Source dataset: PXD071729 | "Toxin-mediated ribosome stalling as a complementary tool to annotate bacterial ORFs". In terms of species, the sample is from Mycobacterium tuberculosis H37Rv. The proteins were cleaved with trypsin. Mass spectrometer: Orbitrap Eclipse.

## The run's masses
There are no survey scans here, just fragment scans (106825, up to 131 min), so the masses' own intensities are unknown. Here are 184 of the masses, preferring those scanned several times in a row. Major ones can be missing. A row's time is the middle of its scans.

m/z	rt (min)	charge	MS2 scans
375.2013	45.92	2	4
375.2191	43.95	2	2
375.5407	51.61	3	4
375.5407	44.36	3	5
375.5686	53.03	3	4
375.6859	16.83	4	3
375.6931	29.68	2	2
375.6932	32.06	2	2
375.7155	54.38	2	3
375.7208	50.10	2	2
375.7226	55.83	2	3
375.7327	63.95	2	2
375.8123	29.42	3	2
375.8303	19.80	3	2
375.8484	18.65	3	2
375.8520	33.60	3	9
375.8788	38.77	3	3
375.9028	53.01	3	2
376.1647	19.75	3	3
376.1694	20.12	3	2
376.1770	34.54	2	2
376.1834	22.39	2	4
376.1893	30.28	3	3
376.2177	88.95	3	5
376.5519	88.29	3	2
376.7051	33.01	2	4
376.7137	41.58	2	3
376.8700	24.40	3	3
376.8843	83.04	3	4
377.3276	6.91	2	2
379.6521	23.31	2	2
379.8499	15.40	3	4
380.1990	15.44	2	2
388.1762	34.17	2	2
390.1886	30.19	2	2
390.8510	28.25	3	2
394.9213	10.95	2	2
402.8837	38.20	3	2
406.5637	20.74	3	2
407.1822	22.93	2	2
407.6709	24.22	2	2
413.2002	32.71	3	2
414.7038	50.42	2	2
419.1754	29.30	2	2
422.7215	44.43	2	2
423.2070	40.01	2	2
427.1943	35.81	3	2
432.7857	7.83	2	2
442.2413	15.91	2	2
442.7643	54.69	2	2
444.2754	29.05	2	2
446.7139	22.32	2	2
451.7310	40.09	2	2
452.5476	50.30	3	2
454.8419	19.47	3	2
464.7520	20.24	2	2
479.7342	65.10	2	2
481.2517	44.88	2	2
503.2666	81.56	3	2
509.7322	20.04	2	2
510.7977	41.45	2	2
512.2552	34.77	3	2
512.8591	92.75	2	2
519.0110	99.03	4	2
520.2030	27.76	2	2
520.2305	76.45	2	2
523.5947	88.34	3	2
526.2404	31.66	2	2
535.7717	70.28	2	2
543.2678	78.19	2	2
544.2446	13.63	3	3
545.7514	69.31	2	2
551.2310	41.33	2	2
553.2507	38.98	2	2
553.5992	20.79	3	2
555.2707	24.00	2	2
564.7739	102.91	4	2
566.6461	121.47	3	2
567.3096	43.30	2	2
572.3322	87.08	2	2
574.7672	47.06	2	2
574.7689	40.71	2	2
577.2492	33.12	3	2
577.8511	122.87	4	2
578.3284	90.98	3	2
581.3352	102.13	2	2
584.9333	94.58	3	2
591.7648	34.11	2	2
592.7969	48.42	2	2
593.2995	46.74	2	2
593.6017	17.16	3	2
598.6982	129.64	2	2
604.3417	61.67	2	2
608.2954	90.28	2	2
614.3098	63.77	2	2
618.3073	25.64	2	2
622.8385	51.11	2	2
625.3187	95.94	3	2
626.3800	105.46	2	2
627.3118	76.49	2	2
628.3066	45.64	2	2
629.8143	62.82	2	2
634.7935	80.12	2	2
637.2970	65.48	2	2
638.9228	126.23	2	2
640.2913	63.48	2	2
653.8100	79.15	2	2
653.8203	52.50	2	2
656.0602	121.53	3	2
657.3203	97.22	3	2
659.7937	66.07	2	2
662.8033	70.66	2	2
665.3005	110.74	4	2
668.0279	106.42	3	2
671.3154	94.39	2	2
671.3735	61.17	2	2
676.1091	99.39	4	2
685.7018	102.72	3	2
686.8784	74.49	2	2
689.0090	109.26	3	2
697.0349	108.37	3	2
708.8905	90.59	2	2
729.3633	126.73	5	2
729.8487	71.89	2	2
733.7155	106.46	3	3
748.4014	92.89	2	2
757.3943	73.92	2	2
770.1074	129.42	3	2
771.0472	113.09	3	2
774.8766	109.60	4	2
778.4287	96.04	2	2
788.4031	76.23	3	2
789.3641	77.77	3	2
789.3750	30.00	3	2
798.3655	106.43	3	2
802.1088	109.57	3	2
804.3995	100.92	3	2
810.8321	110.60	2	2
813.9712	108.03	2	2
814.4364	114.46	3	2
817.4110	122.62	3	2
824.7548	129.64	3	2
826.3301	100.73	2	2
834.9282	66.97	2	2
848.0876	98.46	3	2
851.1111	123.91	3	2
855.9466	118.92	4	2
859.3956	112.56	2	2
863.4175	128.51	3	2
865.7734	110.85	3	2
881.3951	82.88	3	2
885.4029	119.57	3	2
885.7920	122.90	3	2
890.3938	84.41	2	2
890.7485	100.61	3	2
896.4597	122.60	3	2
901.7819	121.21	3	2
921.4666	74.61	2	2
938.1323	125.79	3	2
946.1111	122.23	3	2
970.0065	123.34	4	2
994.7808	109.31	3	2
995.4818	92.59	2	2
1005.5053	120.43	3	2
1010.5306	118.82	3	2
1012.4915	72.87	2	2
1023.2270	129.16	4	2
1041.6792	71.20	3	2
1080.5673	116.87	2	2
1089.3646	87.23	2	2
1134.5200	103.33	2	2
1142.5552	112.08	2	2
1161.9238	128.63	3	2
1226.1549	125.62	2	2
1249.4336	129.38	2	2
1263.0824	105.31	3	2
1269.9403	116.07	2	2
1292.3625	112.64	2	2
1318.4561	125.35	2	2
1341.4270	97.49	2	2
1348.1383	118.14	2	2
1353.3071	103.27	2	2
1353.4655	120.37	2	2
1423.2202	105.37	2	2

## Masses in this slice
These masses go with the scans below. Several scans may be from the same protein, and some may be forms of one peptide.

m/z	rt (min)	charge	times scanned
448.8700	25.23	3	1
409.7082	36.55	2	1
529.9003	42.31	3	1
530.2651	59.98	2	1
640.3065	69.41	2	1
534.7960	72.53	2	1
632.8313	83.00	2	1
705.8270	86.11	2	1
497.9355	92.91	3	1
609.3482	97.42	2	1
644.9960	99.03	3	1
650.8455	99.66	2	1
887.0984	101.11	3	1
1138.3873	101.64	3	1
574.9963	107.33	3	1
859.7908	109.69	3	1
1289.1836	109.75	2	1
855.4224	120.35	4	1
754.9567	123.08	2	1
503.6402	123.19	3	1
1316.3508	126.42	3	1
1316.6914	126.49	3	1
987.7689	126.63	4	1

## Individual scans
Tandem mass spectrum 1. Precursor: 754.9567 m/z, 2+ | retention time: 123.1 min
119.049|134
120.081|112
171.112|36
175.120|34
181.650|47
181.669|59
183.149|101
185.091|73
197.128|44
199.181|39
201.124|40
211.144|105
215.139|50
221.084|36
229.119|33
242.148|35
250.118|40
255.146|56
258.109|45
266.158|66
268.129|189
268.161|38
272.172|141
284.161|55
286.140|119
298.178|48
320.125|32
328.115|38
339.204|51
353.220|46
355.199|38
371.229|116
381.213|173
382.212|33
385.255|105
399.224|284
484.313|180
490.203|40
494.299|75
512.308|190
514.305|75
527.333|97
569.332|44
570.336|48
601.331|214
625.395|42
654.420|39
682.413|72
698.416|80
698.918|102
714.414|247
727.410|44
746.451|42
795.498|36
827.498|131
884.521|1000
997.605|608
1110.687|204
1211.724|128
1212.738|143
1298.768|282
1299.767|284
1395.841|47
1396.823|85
Putative peptide: IPSTLLGLLSEIPR
Posterior probability: 0.99
From: Anti-sigma-E factor RseA (rseA, L0T905)
Labelled peaks:
internal LG	171.112
y_1+	175.120
a_2+	183.149
internal PS	185.091
internal TL-H2O	197.128
internal LS	201.124
b_2+	211.144
internal TL	215.139
y_2-NH3+	255.146
internal PST-H2O	268.129
y_2+	272.172
internal PST	286.140
b_3+	298.178
a_4+	371.229
b_4-H2O+	381.213
y_3+	385.255
b_4+	399.224
a_5+	484.313
b_5-H2O+	494.299
b_5+	512.308
internal PSTLLG	569.332
y_5+	601.331
b_6+	625.395
a_7+	654.420
b_7+	682.413
y_13++	698.416
y_13++ 13C	698.918
y_6+	714.414
b_8+	795.498
y_7+	827.498
y_8+	884.521
y_9+	997.605
y_10+	1110.687
y_12+	1298.768
y_12+ 13C	1299.767

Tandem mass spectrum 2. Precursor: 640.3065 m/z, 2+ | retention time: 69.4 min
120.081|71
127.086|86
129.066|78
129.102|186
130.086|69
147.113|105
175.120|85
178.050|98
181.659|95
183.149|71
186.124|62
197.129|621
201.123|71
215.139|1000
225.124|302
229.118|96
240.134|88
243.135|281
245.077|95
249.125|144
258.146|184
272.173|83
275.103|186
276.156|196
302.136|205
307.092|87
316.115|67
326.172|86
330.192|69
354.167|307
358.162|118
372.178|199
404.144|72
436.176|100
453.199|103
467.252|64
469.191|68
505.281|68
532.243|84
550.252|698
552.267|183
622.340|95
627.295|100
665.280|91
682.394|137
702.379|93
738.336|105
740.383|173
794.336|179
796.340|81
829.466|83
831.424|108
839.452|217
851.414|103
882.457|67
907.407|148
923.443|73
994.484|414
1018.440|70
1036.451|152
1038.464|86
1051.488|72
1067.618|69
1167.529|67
Putative peptide: IDEALFDAEEK
Posterior probability: 0.90
From: Ribosome-recycling factor (frr, P9WGY1)
Labelled peaks:
Imm-F	120.081
y_1-H2O+	129.102
y_1-NH3+	130.086
y_1+	147.113
a_2+	201.123
b_2+	229.118
y_2-H2O+	258.146
y_2+	276.156
b_3+	358.162
y_6+	738.336
y_7+	851.414
y_9+	1051.488

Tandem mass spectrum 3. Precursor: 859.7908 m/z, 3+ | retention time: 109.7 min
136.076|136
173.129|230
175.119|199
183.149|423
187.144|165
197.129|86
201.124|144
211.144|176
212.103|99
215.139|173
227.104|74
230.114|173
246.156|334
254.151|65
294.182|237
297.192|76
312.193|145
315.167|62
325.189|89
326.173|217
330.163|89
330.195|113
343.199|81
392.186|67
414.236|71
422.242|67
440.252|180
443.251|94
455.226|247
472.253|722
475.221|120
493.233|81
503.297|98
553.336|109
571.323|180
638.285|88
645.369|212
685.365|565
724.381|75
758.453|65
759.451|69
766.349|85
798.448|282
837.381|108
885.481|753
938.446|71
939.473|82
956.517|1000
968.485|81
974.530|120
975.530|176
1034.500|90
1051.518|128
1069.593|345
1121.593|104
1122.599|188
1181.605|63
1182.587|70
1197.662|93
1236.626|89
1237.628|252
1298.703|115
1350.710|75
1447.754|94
Putative peptide: ITIDYYGAATPITQLASINVPEAR
Posterior probability: 0.99
From: Ribosome-recycling factor (frr, P9WGY1)
Labelled peaks:
Imm-Y	136.076
y_1+	175.119
internal PI-CO	183.149
a_2+	187.144
b_2-H2O+	197.129
internal PI	211.144
internal TQ-H2O	212.103
b_2+	215.139
internal PE	227.104
internal TQ	230.114
y_2+	246.156
internal TPI-H2O	294.182
internal TPI	312.193
internal SIN	315.167
internal ITQ-H2O	325.189
internal VPE	326.173
internal ITQ	343.199
internal TQLA	414.236
internal PITQ	440.252
b_4+	443.251
y_4-NH3+	455.226
y_4+	472.253
internal TIDY	493.233
internal PITQL	553.336
y_5+	571.323
y_6+	685.365
y_7+	798.448
y_8+	885.481
y_9+	956.517
b_10-H2O+	1051.518
y_10+	1069.593
y_11+	1197.662
y_12+	1298.703
Likely co-fragmented peptide: SLAPLDFDTIAASIQR, 2+, precursor 859.46. Ions: b_2+ 201.124, y_4+ 503.297, y_6+ 645.369, y_7+ 758.453, y_9+ 974.530, y_10+ 1121.593, y_11+ 1236.626

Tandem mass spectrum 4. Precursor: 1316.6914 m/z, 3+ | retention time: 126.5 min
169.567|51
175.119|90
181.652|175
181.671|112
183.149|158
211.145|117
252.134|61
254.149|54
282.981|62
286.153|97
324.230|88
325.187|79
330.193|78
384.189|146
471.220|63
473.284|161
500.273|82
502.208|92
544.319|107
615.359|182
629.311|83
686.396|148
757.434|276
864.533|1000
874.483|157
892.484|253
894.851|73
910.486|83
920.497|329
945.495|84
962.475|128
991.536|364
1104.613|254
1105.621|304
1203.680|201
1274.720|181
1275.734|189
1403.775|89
Putative peptide: IIGTEVEYGISSPSDPTANPILTSTQAVLAYAAAAGIQR as its M+2 isotope
Posterior probability: 0.90
From: Pup deamidase/depupylase (dop, P9WNU9)
Labelled peaks:
y_1+	175.119
internal PI-CO	183.149
internal PI	211.145
y_2-NH3+	286.153
internal PIL	324.230
internal NPI	325.187
internal PTAN	384.189
y_4+	473.284
y_5+	544.319
y_6+	615.359
y_7+	686.396
y_8+	757.434
y_9+	920.497
b_9+	962.475
y_10+	991.536
y_11+	1104.613
y_11+ 13C	1105.621
y_12+	1203.680
y_13+	1274.720
y_13+ 13C	1275.734

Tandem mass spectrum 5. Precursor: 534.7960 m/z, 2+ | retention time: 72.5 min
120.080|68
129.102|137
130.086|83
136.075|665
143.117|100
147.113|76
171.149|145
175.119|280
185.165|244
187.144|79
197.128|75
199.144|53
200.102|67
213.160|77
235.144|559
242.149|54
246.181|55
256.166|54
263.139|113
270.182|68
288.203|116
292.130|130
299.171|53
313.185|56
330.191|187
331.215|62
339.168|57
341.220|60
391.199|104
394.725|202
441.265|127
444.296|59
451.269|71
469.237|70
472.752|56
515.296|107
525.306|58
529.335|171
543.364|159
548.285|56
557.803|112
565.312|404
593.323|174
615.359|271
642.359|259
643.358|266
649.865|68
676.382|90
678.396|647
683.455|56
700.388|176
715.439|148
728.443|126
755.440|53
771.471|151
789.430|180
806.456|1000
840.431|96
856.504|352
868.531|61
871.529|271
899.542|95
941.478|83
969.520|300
Putative peptide: VYQINYLR
Posterior probability: 0.99
From: NADH-quinone oxidoreductase subunit I (nuoI, P9WJG9)
Labelled peaks:
Imm-Y	136.075
y_1+	175.119
a_2+	235.144
internal QI	242.149
b_2+	263.139
y_2+	288.203
internal YQ	292.130
b_3+	391.199
y_3+	451.269
y_4-NH3+	548.285
y_4+	565.312
y_5+	678.396
y_6-NH3+	789.430
y_6+	806.456
y_7+	969.520
Likely co-fragmented peptide: LVGAIGAAVAAR, 2+, precursor 534.83. Ions: b_2+ 213.160, b_3+ 270.182, b_4+ 341.220, y_7+ 615.359, y_8+ 728.443, y_10+ 856.504

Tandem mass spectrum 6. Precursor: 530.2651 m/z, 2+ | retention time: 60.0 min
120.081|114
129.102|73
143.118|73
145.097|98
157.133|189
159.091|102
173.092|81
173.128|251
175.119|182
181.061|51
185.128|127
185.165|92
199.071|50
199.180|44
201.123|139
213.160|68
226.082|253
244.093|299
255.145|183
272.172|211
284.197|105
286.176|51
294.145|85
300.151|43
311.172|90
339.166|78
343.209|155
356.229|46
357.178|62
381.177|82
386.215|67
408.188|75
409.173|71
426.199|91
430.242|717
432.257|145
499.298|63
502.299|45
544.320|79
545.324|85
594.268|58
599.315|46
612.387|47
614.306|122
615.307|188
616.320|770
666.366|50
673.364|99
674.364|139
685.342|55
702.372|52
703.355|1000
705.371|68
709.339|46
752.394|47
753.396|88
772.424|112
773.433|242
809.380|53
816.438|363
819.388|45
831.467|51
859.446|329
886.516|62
Putative peptide: ENLSWSAPR
Posterior probability: 0.99
From: Pup deamidase/depupylase (dop, P9WNU9)
Labelled peaks:
Imm-W	159.091
internal LS-CO	173.128
y_1+	175.119
internal LS	201.123
b_2-H2O+	226.082
b_2+	244.093
y_2-NH3+	255.145
y_2+	272.172
y_5-NH3++	300.151
b_3-H2O+	339.166
y_3+	343.209
b_3+	357.178
b_4-H2O+	426.199
y_4+	430.242
y_5+	616.320
y_6-H2O+	685.342
y_6+	703.355
y_7+	816.438

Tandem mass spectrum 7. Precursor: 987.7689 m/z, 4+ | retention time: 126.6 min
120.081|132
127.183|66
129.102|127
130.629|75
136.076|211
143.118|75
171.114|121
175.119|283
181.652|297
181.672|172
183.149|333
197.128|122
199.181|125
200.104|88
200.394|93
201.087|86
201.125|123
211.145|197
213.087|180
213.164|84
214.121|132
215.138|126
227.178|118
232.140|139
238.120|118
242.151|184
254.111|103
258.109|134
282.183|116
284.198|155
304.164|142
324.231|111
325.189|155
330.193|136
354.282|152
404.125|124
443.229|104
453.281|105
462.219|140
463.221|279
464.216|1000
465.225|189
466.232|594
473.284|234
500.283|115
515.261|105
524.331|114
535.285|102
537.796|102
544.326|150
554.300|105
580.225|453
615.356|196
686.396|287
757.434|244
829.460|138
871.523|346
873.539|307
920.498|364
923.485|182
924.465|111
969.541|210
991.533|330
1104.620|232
Putative peptide: IIGTEVEYGISSPSDPTANPILTSTQAVLAYAAAAGIQR as its M+2 isotope
Posterior probability: 0.90
From: Pup deamidase/depupylase (dop, P9WNU9)
Labelled peaks:
Imm-Y	136.076
y_1+	175.119
a_2+	199.181
internal AAG	200.104
internal AAA	214.121
b_2+	227.178
internal AGI	242.151
b_3+	284.198
internal PIL	324.231
internal NPI	325.189
internal EYGI	463.221
y_4+	473.284
y_5+	544.326
y_6+	615.356
y_7+	686.396
y_8+	757.434
y_9+	920.498
y_10+	991.533
y_11+	1104.620

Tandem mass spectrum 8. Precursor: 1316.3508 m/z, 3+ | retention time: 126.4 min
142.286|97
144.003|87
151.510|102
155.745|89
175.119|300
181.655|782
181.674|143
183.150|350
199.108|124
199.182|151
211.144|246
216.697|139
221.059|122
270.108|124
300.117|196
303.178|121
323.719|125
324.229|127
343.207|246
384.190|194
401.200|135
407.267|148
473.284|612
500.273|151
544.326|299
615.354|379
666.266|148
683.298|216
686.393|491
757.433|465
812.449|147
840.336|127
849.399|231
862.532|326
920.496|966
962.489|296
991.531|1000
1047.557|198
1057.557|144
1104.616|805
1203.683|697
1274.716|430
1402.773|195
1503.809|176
Putative peptide: IIGTEVEYGISSPSDPTAN(+0.98)PILTSTQAVLAYAAAAGIQR
Posterior probability: 0.60
Other candidates: IIGTEVEYGISSPSDPTANPILTSTQAVLAYAAAAGIQR as its M+1 isotope 0.30
From: Pup deamidase/depupylase (dop, P9WNU9)
Labelled peaks under the best match:
y_1+	175.119
internal PI-CO	183.150
internal PT	199.108
a_2+	199.182
internal PI	211.144
internal PSD	300.117
y_2+	303.178
internal PIL	324.229
internal IGTE	401.200
y_4+	473.284
y_5+	544.326
y_6+	615.354
y_7+	686.393
y_8+	757.433
y_9+	920.496
b_9+	962.489
y_10+	991.531
b_10-H2O+	1057.557
y_11+	1104.616
y_12+	1203.683
y_13+	1274.716
y_14+	1402.773
y_15+	1503.809

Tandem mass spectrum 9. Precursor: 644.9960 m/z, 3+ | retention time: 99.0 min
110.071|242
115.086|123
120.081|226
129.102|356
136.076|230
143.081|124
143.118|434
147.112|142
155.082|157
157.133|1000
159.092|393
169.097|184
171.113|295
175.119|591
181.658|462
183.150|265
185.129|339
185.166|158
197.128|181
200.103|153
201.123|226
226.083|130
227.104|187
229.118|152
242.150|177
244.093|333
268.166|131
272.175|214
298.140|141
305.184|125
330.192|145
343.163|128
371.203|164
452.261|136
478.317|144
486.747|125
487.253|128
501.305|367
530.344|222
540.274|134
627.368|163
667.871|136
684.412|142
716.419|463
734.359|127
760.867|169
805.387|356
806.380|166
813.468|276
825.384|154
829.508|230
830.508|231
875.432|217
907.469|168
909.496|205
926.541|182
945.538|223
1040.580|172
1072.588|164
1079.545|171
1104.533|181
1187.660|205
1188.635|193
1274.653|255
Putative peptide: no confident match
Some peaks fit a peptide that may have been co-isolated: ALVENMSDQDIWNLKR, 3+, precursor 644.66. Ions: y_1+ 175.119, b_2+ 185.129, y_4+ 530.344, y_5+ 716.419, y_6+ 829.508, y_8+ 1072.588, y_10+ 1274.653

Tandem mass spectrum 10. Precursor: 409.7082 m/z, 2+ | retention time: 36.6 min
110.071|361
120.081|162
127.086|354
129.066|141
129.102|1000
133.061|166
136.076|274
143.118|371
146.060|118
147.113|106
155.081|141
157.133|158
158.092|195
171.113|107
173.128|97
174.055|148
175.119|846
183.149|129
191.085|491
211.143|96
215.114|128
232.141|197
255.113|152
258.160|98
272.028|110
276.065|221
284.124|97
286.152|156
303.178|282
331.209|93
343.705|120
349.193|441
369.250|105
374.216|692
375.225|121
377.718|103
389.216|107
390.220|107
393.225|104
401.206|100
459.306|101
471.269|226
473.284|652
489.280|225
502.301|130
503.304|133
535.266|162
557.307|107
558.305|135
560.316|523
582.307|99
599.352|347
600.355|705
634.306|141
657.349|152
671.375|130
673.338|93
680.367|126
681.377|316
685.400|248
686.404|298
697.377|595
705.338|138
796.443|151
Putative peptide: unknown

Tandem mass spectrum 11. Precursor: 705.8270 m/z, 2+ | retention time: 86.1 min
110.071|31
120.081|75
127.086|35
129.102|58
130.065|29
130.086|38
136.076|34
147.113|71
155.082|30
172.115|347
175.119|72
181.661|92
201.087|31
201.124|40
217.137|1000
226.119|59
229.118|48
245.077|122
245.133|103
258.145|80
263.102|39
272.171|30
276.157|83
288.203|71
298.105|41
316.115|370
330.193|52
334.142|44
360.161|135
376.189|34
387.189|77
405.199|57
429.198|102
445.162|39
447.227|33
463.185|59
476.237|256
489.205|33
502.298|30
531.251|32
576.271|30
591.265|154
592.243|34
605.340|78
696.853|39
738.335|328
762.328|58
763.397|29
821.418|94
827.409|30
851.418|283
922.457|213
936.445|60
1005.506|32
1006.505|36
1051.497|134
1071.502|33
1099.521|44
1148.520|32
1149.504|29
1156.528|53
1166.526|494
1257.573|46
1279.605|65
Relative to scan 2, the neutral mass is about 131.04 Da heavier. Shared peaks include that scan's y_1+, y_2+, y_6+, y_7+ and y_9+. Shifted by that mass: scan 2's b_2+ to 360.161 (b_3+ here), b_3+ to 489.205 (b_4+ here).
Putative peptide: MIDEALFDAEEK
Posterior probability: 0.99
From: Ribosome-recycling factor (frr, P9WGY1)
Labelled peaks:
Imm-F	120.081
y_1-H2O+	129.102
y_1-NH3+	130.086
y_1+	147.113
internal EA	201.087
internal ID-CO	201.124
a_2+	217.137
internal ID	229.118
internal DE	245.077
b_2+	245.133
y_2-H2O+	258.145
internal FD	263.102
y_2+	276.157
internal DEA-H2O	298.105
internal DEA	316.115
internal FDA	334.142
b_3+	360.161
internal LFD	376.189
y_3-H2O+	387.189
y_3+	405.199
internal IDEA	429.198
internal DAEE	445.162
internal ALFD	447.227
internal FDAE	463.185
y_4+	476.237
b_4+	489.205
y_5+	591.265
y_6+	738.335
y_7+	851.418
y_8+	922.457
y_9+	1051.497
y_10-H2O+	1148.520
y_10-NH3+	1149.504
y_10+	1166.526
y_11+	1279.605
Likely co-fragmented peptide: GPTGYDGFDVDLR, 2+, precursor 706.33. Ions: b_2+ 155.082, y_1+ 175.119, y_2+ 288.203, y_4+ 502.298, y_7+ 821.418, y_8+ 936.445, y_10+ 1156.528, y_11+ 1257.573

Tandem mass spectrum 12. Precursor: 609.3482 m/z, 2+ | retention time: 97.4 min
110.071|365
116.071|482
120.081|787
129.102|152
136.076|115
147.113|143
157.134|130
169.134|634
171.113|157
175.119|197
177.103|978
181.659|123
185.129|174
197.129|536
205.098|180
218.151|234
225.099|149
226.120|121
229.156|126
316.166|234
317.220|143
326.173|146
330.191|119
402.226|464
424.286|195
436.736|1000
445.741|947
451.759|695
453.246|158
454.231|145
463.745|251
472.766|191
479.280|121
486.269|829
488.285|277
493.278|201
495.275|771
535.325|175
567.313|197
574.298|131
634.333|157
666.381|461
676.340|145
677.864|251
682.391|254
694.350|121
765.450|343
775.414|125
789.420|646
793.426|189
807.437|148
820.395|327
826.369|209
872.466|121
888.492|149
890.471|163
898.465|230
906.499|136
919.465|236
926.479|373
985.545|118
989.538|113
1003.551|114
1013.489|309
Putative peptide: VPVEQLVHSLP
Posterior probability: 0.98
From: Coproheme decarboxylase (chdC, P9WL45)
Labelled peaks:
Imm-H	110.071
y_1+	116.071
a_2+	169.134
b_2+	197.129
y_2+	229.156
internal PVE	326.173
b_8++	451.759
y_4+	453.246
internal PVEQ	454.231
b_9-H2O++	486.269
b_9++	495.275
internal PVEQL	567.313
b_6+	666.381
b_7+	765.450
b_9+	989.538
y_9-H2O+	1003.551
Likely co-fragmented peptide: GFDSEFFAVAK, 2+, precursor 609.30. Ions: y_1+ 147.113, b_2+ 205.098, y_2+ 218.151, y_3+ 317.220, y_5+ 535.325, y_6+ 682.391, y_8+ 898.465, y_9+ 1013.489

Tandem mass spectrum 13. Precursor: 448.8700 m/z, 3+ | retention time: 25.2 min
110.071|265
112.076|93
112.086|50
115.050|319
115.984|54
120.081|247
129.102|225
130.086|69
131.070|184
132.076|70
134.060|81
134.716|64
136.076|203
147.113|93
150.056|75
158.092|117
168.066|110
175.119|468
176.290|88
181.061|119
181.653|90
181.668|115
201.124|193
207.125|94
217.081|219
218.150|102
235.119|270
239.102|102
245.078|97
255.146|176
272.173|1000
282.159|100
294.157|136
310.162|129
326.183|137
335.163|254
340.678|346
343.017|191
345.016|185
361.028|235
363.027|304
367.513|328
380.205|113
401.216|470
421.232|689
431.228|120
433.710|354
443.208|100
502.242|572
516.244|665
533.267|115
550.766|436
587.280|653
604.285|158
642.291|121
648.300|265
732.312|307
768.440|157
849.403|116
Putative peptide: DEPHADADRYR
Posterior probability: 0.99
From: Pup deamidase/depupylase (dop, P9WNU9)
Labelled peaks:
Imm-H	110.071
Imm-R-NH3	112.086
Imm-Y	136.076
y_1-NH3+	158.092
y_1+	175.119
a_2+	217.081
b_2+	245.078
y_8+++	335.163
y_5++	340.678
y_9+++	367.513
y_7++	433.710
y_8++	502.242
y_9++	550.766

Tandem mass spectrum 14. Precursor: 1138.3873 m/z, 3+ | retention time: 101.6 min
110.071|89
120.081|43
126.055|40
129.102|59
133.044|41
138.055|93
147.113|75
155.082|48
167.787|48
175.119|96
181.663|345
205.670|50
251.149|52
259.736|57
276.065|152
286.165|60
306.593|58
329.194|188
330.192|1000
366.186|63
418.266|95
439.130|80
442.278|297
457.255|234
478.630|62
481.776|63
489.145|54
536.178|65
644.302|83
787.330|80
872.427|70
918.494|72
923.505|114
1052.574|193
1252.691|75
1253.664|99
Putative peptide: no peptide assigned

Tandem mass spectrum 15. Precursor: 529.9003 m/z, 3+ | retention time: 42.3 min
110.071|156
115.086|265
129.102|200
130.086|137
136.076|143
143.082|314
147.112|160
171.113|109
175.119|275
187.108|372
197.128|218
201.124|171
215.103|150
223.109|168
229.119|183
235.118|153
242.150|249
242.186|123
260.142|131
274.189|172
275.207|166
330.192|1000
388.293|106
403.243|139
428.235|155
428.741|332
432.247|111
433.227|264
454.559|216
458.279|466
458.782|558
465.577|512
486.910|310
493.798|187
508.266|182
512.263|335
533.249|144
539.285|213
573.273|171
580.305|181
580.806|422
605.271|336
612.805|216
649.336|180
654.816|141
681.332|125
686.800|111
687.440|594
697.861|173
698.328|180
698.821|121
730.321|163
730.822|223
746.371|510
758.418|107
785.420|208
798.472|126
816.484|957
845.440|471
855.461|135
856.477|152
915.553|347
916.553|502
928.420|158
Putative peptide: GASYGSHENYLM(+15.99)SR
Posterior probability: 0.90
From: Pup deamidase/depupylase (dop, P9WNU9)
Labelled peaks:
Imm-H	110.071
Imm-Y	136.076
y_1+	175.119
y_8++	533.249
y_10-CH4SO++	573.273
y_10++	605.271
y_11++	686.800
y_12++	730.321
y_12++ 13C	730.822
y_7+	928.420
Likely co-fragmented peptide: AAVEGEILKK, 2+, precursor 529.32. Ions: b_2+ 143.082, y_1+ 147.112, b_3+ 242.150, y_2+ 275.207, y_3+ 388.293, y_6+ 687.440, y_7+ 816.484, y_8+ 915.553

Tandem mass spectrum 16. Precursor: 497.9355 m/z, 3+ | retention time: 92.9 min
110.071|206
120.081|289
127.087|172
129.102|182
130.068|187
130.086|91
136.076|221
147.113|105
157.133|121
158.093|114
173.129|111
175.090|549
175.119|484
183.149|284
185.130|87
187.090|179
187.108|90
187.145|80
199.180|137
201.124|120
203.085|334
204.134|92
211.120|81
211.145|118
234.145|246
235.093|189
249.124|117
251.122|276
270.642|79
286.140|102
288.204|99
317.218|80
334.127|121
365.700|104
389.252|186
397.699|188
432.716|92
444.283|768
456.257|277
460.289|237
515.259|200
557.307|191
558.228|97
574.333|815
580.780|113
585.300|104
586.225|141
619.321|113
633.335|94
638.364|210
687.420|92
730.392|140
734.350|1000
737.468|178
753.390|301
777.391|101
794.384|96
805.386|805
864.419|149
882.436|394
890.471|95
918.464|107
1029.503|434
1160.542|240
Putative peptide: ARLDYDALNATLR
Posterior probability: 0.99
From: Coproheme decarboxylase (chdC, P9WL45)
Labelled peaks:
Imm-Y	136.076
y_1-NH3+	158.093
y_1+	175.119
b_2-NH3+	211.120
y_2+	288.204
y_3+	389.252
b_4+	456.257
y_4+	460.289
y_5-NH3+	557.307
y_5+	574.333
b_5+	619.321
y_6+	687.420
b_6+	734.350
a_7+	777.391
b_7+	805.386
a_8+	890.471
b_8+	918.464
Likely co-fragmented peptide: MAMMFEDGHPLSK, 3+, precursor 498.56. Ions: y_1+ 147.113, b_2+ 203.085, y_2+ 234.145, b_3+ 334.127, y_4+ 444.283, y_6+ 638.364, y_7+ 753.390, y_8+ 882.436, y_9+ 1029.503, y_10+ 1160.542

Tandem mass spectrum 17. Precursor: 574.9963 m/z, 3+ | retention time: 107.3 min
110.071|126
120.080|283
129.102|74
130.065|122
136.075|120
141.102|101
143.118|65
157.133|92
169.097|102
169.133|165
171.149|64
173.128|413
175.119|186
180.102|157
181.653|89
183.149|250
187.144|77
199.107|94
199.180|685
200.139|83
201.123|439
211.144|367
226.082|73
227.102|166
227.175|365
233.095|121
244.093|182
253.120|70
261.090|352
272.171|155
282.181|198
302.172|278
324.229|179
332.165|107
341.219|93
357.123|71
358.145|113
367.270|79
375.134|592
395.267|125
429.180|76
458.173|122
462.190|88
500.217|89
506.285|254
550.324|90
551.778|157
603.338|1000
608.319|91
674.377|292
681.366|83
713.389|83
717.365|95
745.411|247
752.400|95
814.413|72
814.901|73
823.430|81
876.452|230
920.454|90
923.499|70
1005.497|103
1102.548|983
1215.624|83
Putative peptide: LLAPLLPEMAAPPHPR
Posterior probability: 0.99
From: NADH-quinone oxidoreductase subunit I (nuoI, P9WJG9)
Labelled peaks:
Imm-H	110.071
internal AP-CO	141.102
internal AP	169.097
y_1+	175.119
internal PL-CO	183.149
internal PE-CO	199.107
a_2+	199.180
internal PL	211.144
internal PE	227.102
b_2+	227.175
internal EM-CO	233.095
internal EM	261.090
y_2+	272.171
internal LAP	282.181
y_5++	302.172
internal PLL	324.229
internal PEM	358.145
a_4+	367.270
b_4+	395.267
internal PEMA	429.180
internal PEMAA	500.217
y_4+	506.285
internal PLLPE	550.324
y_10++	551.778
y_5+	603.338
y_11++	608.319
y_6+	674.377
internal PLLPEM	681.366
y_13++	713.389
y_7+	745.411
y_8+	876.452
y_9+	1005.497
y_10+	1102.548
y_11+	1215.624

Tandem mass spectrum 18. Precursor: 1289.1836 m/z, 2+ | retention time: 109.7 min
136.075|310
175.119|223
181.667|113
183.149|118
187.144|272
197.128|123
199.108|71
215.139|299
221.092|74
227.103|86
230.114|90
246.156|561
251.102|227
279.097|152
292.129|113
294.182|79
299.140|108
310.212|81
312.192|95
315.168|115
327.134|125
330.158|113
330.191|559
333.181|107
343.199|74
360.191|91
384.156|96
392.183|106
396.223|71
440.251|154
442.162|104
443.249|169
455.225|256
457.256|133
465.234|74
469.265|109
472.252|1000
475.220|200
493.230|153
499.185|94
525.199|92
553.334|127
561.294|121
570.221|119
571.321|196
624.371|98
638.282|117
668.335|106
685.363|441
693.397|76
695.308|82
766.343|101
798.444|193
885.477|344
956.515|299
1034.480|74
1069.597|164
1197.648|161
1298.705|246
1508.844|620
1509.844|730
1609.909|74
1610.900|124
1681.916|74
Same neutral mass as scan 3, at another charge and at about the same time. Recurring here: that scan's y_5+, y_6+, y_7+, y_8+, y_9+, y_10+, y_11+ and y_12+.
Putative peptide: ITIDYYGAATPITQLASINVPEAR
Posterior probability: 0.99
From: Ribosome-recycling factor (frr, P9WGY1)
Labelled peaks:
Imm-Y	136.075
y_1+	175.119
a_2+	187.144
b_2-H2O+	197.128
internal TP	199.108
b_2+	215.139
internal YG	221.092
internal PE	227.103
internal TQ	230.114
y_2+	246.156
internal DY-CO	251.102
internal DY	279.097
internal YGA	292.129
internal TPI-H2O	294.182
internal YY-CO	299.140
b_3-H2O+	310.212
internal TPI	312.192
internal SIN	315.168
internal YY	327.134
internal ITQ	343.199
internal YYG	384.156
internal IDY	392.183
internal PITQ	440.251
internal DYY	442.162
b_4+	443.249
y_4-NH3+	455.225
y_4+	472.252
internal TIDY	493.230
internal DYYG	499.185
internal PITQL	553.334
y_5+	571.321
internal PITQLA	624.371
y_6-NH3+	668.335
y_6+	685.363
y_7+	798.444
y_8+	885.477
y_9+	956.515
y_10+	1069.597
y_11+	1197.648
y_12+	1298.705
y_14+	1508.844
y_14+ 13C	1509.844

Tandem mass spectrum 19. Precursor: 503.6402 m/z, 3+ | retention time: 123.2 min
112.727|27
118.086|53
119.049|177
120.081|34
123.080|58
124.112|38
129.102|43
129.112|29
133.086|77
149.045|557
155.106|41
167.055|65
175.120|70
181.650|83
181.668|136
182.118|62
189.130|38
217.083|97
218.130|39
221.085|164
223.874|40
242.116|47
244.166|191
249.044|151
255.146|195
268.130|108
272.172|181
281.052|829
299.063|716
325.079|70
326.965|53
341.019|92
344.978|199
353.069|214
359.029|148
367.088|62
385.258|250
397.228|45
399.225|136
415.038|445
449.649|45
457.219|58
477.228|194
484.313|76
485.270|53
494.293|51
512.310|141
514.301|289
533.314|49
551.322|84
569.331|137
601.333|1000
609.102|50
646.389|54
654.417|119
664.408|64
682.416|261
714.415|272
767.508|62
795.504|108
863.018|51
The same neutral mass as scan 1, in a different charge state and at about the same time. The peaks in common include that scan's b_5+, b_7+, b_8+, y_1+, y_2+, y_3+, y_5+ and y_6+.
Putative peptide: IPSTLLGLLSEIPR
Posterior probability: 0.98
From: Anti-sigma-E factor RseA (rseA, L0T905)
Labelled peaks:
Imm-R	129.112
y_1+	175.120
y_2-NH3+	255.146
y_2+	272.172
y_3+	385.258
b_4+	399.225
a_5+	484.313
b_5-H2O+	494.293
b_5+	512.310
y_4+	514.301
internal PSTLLG	569.331
y_5+	601.333
a_7+	654.417
b_7-H2O+	664.408
b_7+	682.416
y_6+	714.415
a_8+	767.508
b_8+	795.504

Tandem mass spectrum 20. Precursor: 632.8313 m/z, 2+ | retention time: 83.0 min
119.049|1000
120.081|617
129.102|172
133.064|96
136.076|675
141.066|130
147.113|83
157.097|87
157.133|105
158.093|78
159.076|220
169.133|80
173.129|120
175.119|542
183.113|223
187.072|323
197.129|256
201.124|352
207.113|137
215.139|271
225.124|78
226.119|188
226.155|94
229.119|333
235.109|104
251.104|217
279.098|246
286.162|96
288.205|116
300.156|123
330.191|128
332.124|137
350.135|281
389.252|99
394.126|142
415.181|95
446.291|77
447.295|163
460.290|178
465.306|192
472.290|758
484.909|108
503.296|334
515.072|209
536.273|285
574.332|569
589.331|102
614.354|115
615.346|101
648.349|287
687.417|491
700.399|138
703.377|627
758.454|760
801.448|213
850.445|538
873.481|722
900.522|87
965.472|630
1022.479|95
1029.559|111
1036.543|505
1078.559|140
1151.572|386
Compared with scan 16, the neutral mass is about 227.14 Da lighter. The peaks in common include that scan's y_1+, y_2+, y_3+, y_4+, y_5+ and y_6+. Shifted by that mass: that scan's b_4+ to 229.119 (b_2+ here).
Putative peptide: LDYDALNATLR
Posterior probability: 0.99
From: Coproheme decarboxylase (chdC, P9WL45)
Labelled peaks:
Imm-Y	136.076
y_1-NH3+	158.093
y_1+	175.119
a_2+	201.124
b_2+	229.119
y_2+	288.205
internal YDA	350.135
y_3+	389.252
internal DYD	394.126
y_4+	460.290
y_5+	574.332
y_6+	687.417
y_7+	758.454
y_8+	873.481
y_9+	1036.543
y_10+	1151.572
Likely co-fragmented peptide: GELDFAESLQR, 2+, precursor 632.81. Ions: b_2+ 187.072, b_3+ 300.156, b_4+ 415.181, y_4+ 503.296, y_6+ 703.377, y_7+ 850.445, y_8+ 965.472, y_9+ 1078.559

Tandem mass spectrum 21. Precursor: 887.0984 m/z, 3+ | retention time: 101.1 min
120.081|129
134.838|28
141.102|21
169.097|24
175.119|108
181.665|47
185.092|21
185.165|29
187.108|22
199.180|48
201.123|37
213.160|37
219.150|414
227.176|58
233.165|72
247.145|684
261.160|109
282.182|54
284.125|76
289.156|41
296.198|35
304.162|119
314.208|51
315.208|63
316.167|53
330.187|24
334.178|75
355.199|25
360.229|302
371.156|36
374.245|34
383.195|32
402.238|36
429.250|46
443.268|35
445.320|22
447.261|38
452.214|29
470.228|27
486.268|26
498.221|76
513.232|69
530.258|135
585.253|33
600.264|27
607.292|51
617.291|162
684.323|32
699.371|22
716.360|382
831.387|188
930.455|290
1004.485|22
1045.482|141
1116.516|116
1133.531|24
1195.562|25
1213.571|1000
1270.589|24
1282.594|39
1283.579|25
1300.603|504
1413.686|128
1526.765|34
Putative peptide: no peptide assigned

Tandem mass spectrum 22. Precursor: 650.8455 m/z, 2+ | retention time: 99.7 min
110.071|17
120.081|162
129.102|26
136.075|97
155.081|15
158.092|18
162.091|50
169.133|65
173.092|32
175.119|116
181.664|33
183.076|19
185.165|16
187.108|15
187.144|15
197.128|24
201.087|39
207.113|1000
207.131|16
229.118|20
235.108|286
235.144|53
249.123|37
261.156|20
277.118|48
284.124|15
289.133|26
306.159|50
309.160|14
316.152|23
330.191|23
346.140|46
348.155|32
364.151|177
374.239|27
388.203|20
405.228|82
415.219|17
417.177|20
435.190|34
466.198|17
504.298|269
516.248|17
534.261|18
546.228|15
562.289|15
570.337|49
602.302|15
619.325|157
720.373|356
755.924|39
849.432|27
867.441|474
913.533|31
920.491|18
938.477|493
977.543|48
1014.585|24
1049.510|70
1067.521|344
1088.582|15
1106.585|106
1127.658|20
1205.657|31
Putative peptide: not identified
Some peaks fit a peptide that may have been co-isolated: SFEAFTDVVMR, 2+, precursor 651.31. Ions: y_1+ 175.119, b_2+ 235.108, y_2+ 306.159, b_3+ 364.151, y_3+ 405.228, b_4+ 435.190, y_4+ 504.298, y_5+ 619.325, y_6+ 720.373, y_7+ 867.441, y_8+ 938.477, y_9+ 1067.521

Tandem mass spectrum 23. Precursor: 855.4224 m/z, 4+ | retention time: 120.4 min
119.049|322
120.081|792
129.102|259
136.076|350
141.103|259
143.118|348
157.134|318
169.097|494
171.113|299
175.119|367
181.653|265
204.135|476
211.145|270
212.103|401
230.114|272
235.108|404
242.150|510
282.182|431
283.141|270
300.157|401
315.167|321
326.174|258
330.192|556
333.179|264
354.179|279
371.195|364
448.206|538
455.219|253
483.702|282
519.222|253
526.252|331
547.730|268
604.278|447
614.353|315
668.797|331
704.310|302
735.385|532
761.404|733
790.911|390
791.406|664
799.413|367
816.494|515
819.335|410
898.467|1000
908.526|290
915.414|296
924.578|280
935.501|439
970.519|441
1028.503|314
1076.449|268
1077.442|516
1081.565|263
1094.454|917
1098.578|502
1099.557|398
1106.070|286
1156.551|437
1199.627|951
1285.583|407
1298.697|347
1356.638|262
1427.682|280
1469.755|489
Putative peptide: no confident match

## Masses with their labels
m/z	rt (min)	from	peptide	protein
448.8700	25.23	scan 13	DEPHADADRYR	dop
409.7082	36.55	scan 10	not assigned	-
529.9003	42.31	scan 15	GASYGSHENYLM(+15.99)SR	dop
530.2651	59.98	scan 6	ENLSWSAPR	dop
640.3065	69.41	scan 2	IDEALFDAEEK	frr
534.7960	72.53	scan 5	VYQINYLR	nuoI
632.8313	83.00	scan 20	LDYDALNATLR	chdC
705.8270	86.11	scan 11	MIDEALFDAEEK	frr
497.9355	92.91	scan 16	ARLDYDALNATLR	chdC
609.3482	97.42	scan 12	VPVEQLVHSLP	chdC
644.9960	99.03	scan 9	not assigned	-
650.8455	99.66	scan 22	not assigned	-
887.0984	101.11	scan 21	not assigned	-
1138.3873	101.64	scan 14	not assigned	-
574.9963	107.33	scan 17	LLAPLLPEMAAPPHPR	nuoI
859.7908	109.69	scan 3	ITIDYYGAATPITQLASINVPEAR	frr
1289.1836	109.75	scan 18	ITIDYYGAATPITQLASINVPEAR	frr
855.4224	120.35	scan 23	not assigned	-
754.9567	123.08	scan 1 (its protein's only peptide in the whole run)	IPSTLLGLLSEIPR	rseA (rests on one peptide)
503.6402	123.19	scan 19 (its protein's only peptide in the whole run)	IPSTLLGLLSEIPR	rseA (rests on one peptide)
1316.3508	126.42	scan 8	IIGTEVEYGISSPSDPTAN(+0.98)PILTSTQAVLAYAAAAGIQR (uncertain)	dop
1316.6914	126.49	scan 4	IIGTEVEYGISSPSDPTANPILTSTQAVLAYAAAAGIQR as its M+2 isotope	dop
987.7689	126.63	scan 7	IIGTEVEYGISSPSDPTANPILTSTQAVLAYAAAAGIQR as its M+2 isotope	dop

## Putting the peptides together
- Scans 2, 3, 11 and 18: 3 peptides of Ribosome-recycling factor (frr, P9WGY1). These scans cover residues 1-12 and 40-63 of its 185 residues.
- Scans 4, 6, 7, 8, 13 and 15: 4 peptides of Pup deamidase/depupylase (dop, P9WNU9). These scans cover residues 4-42, 150-163, 229-239 and 379-387 of its 505 residues.
- Scans 5 and 17: 2 peptides of NADH-quinone oxidoreductase subunit I (nuoI, P9WJG9). These scans cover residues 118-125 and 164-179 of its 211 residues.
- Scans 12, 16 and 20: 3 peptides of Coproheme decarboxylase (chdC, P9WL45). These scans cover residues 2-14 and 221-231 of its 231 residues.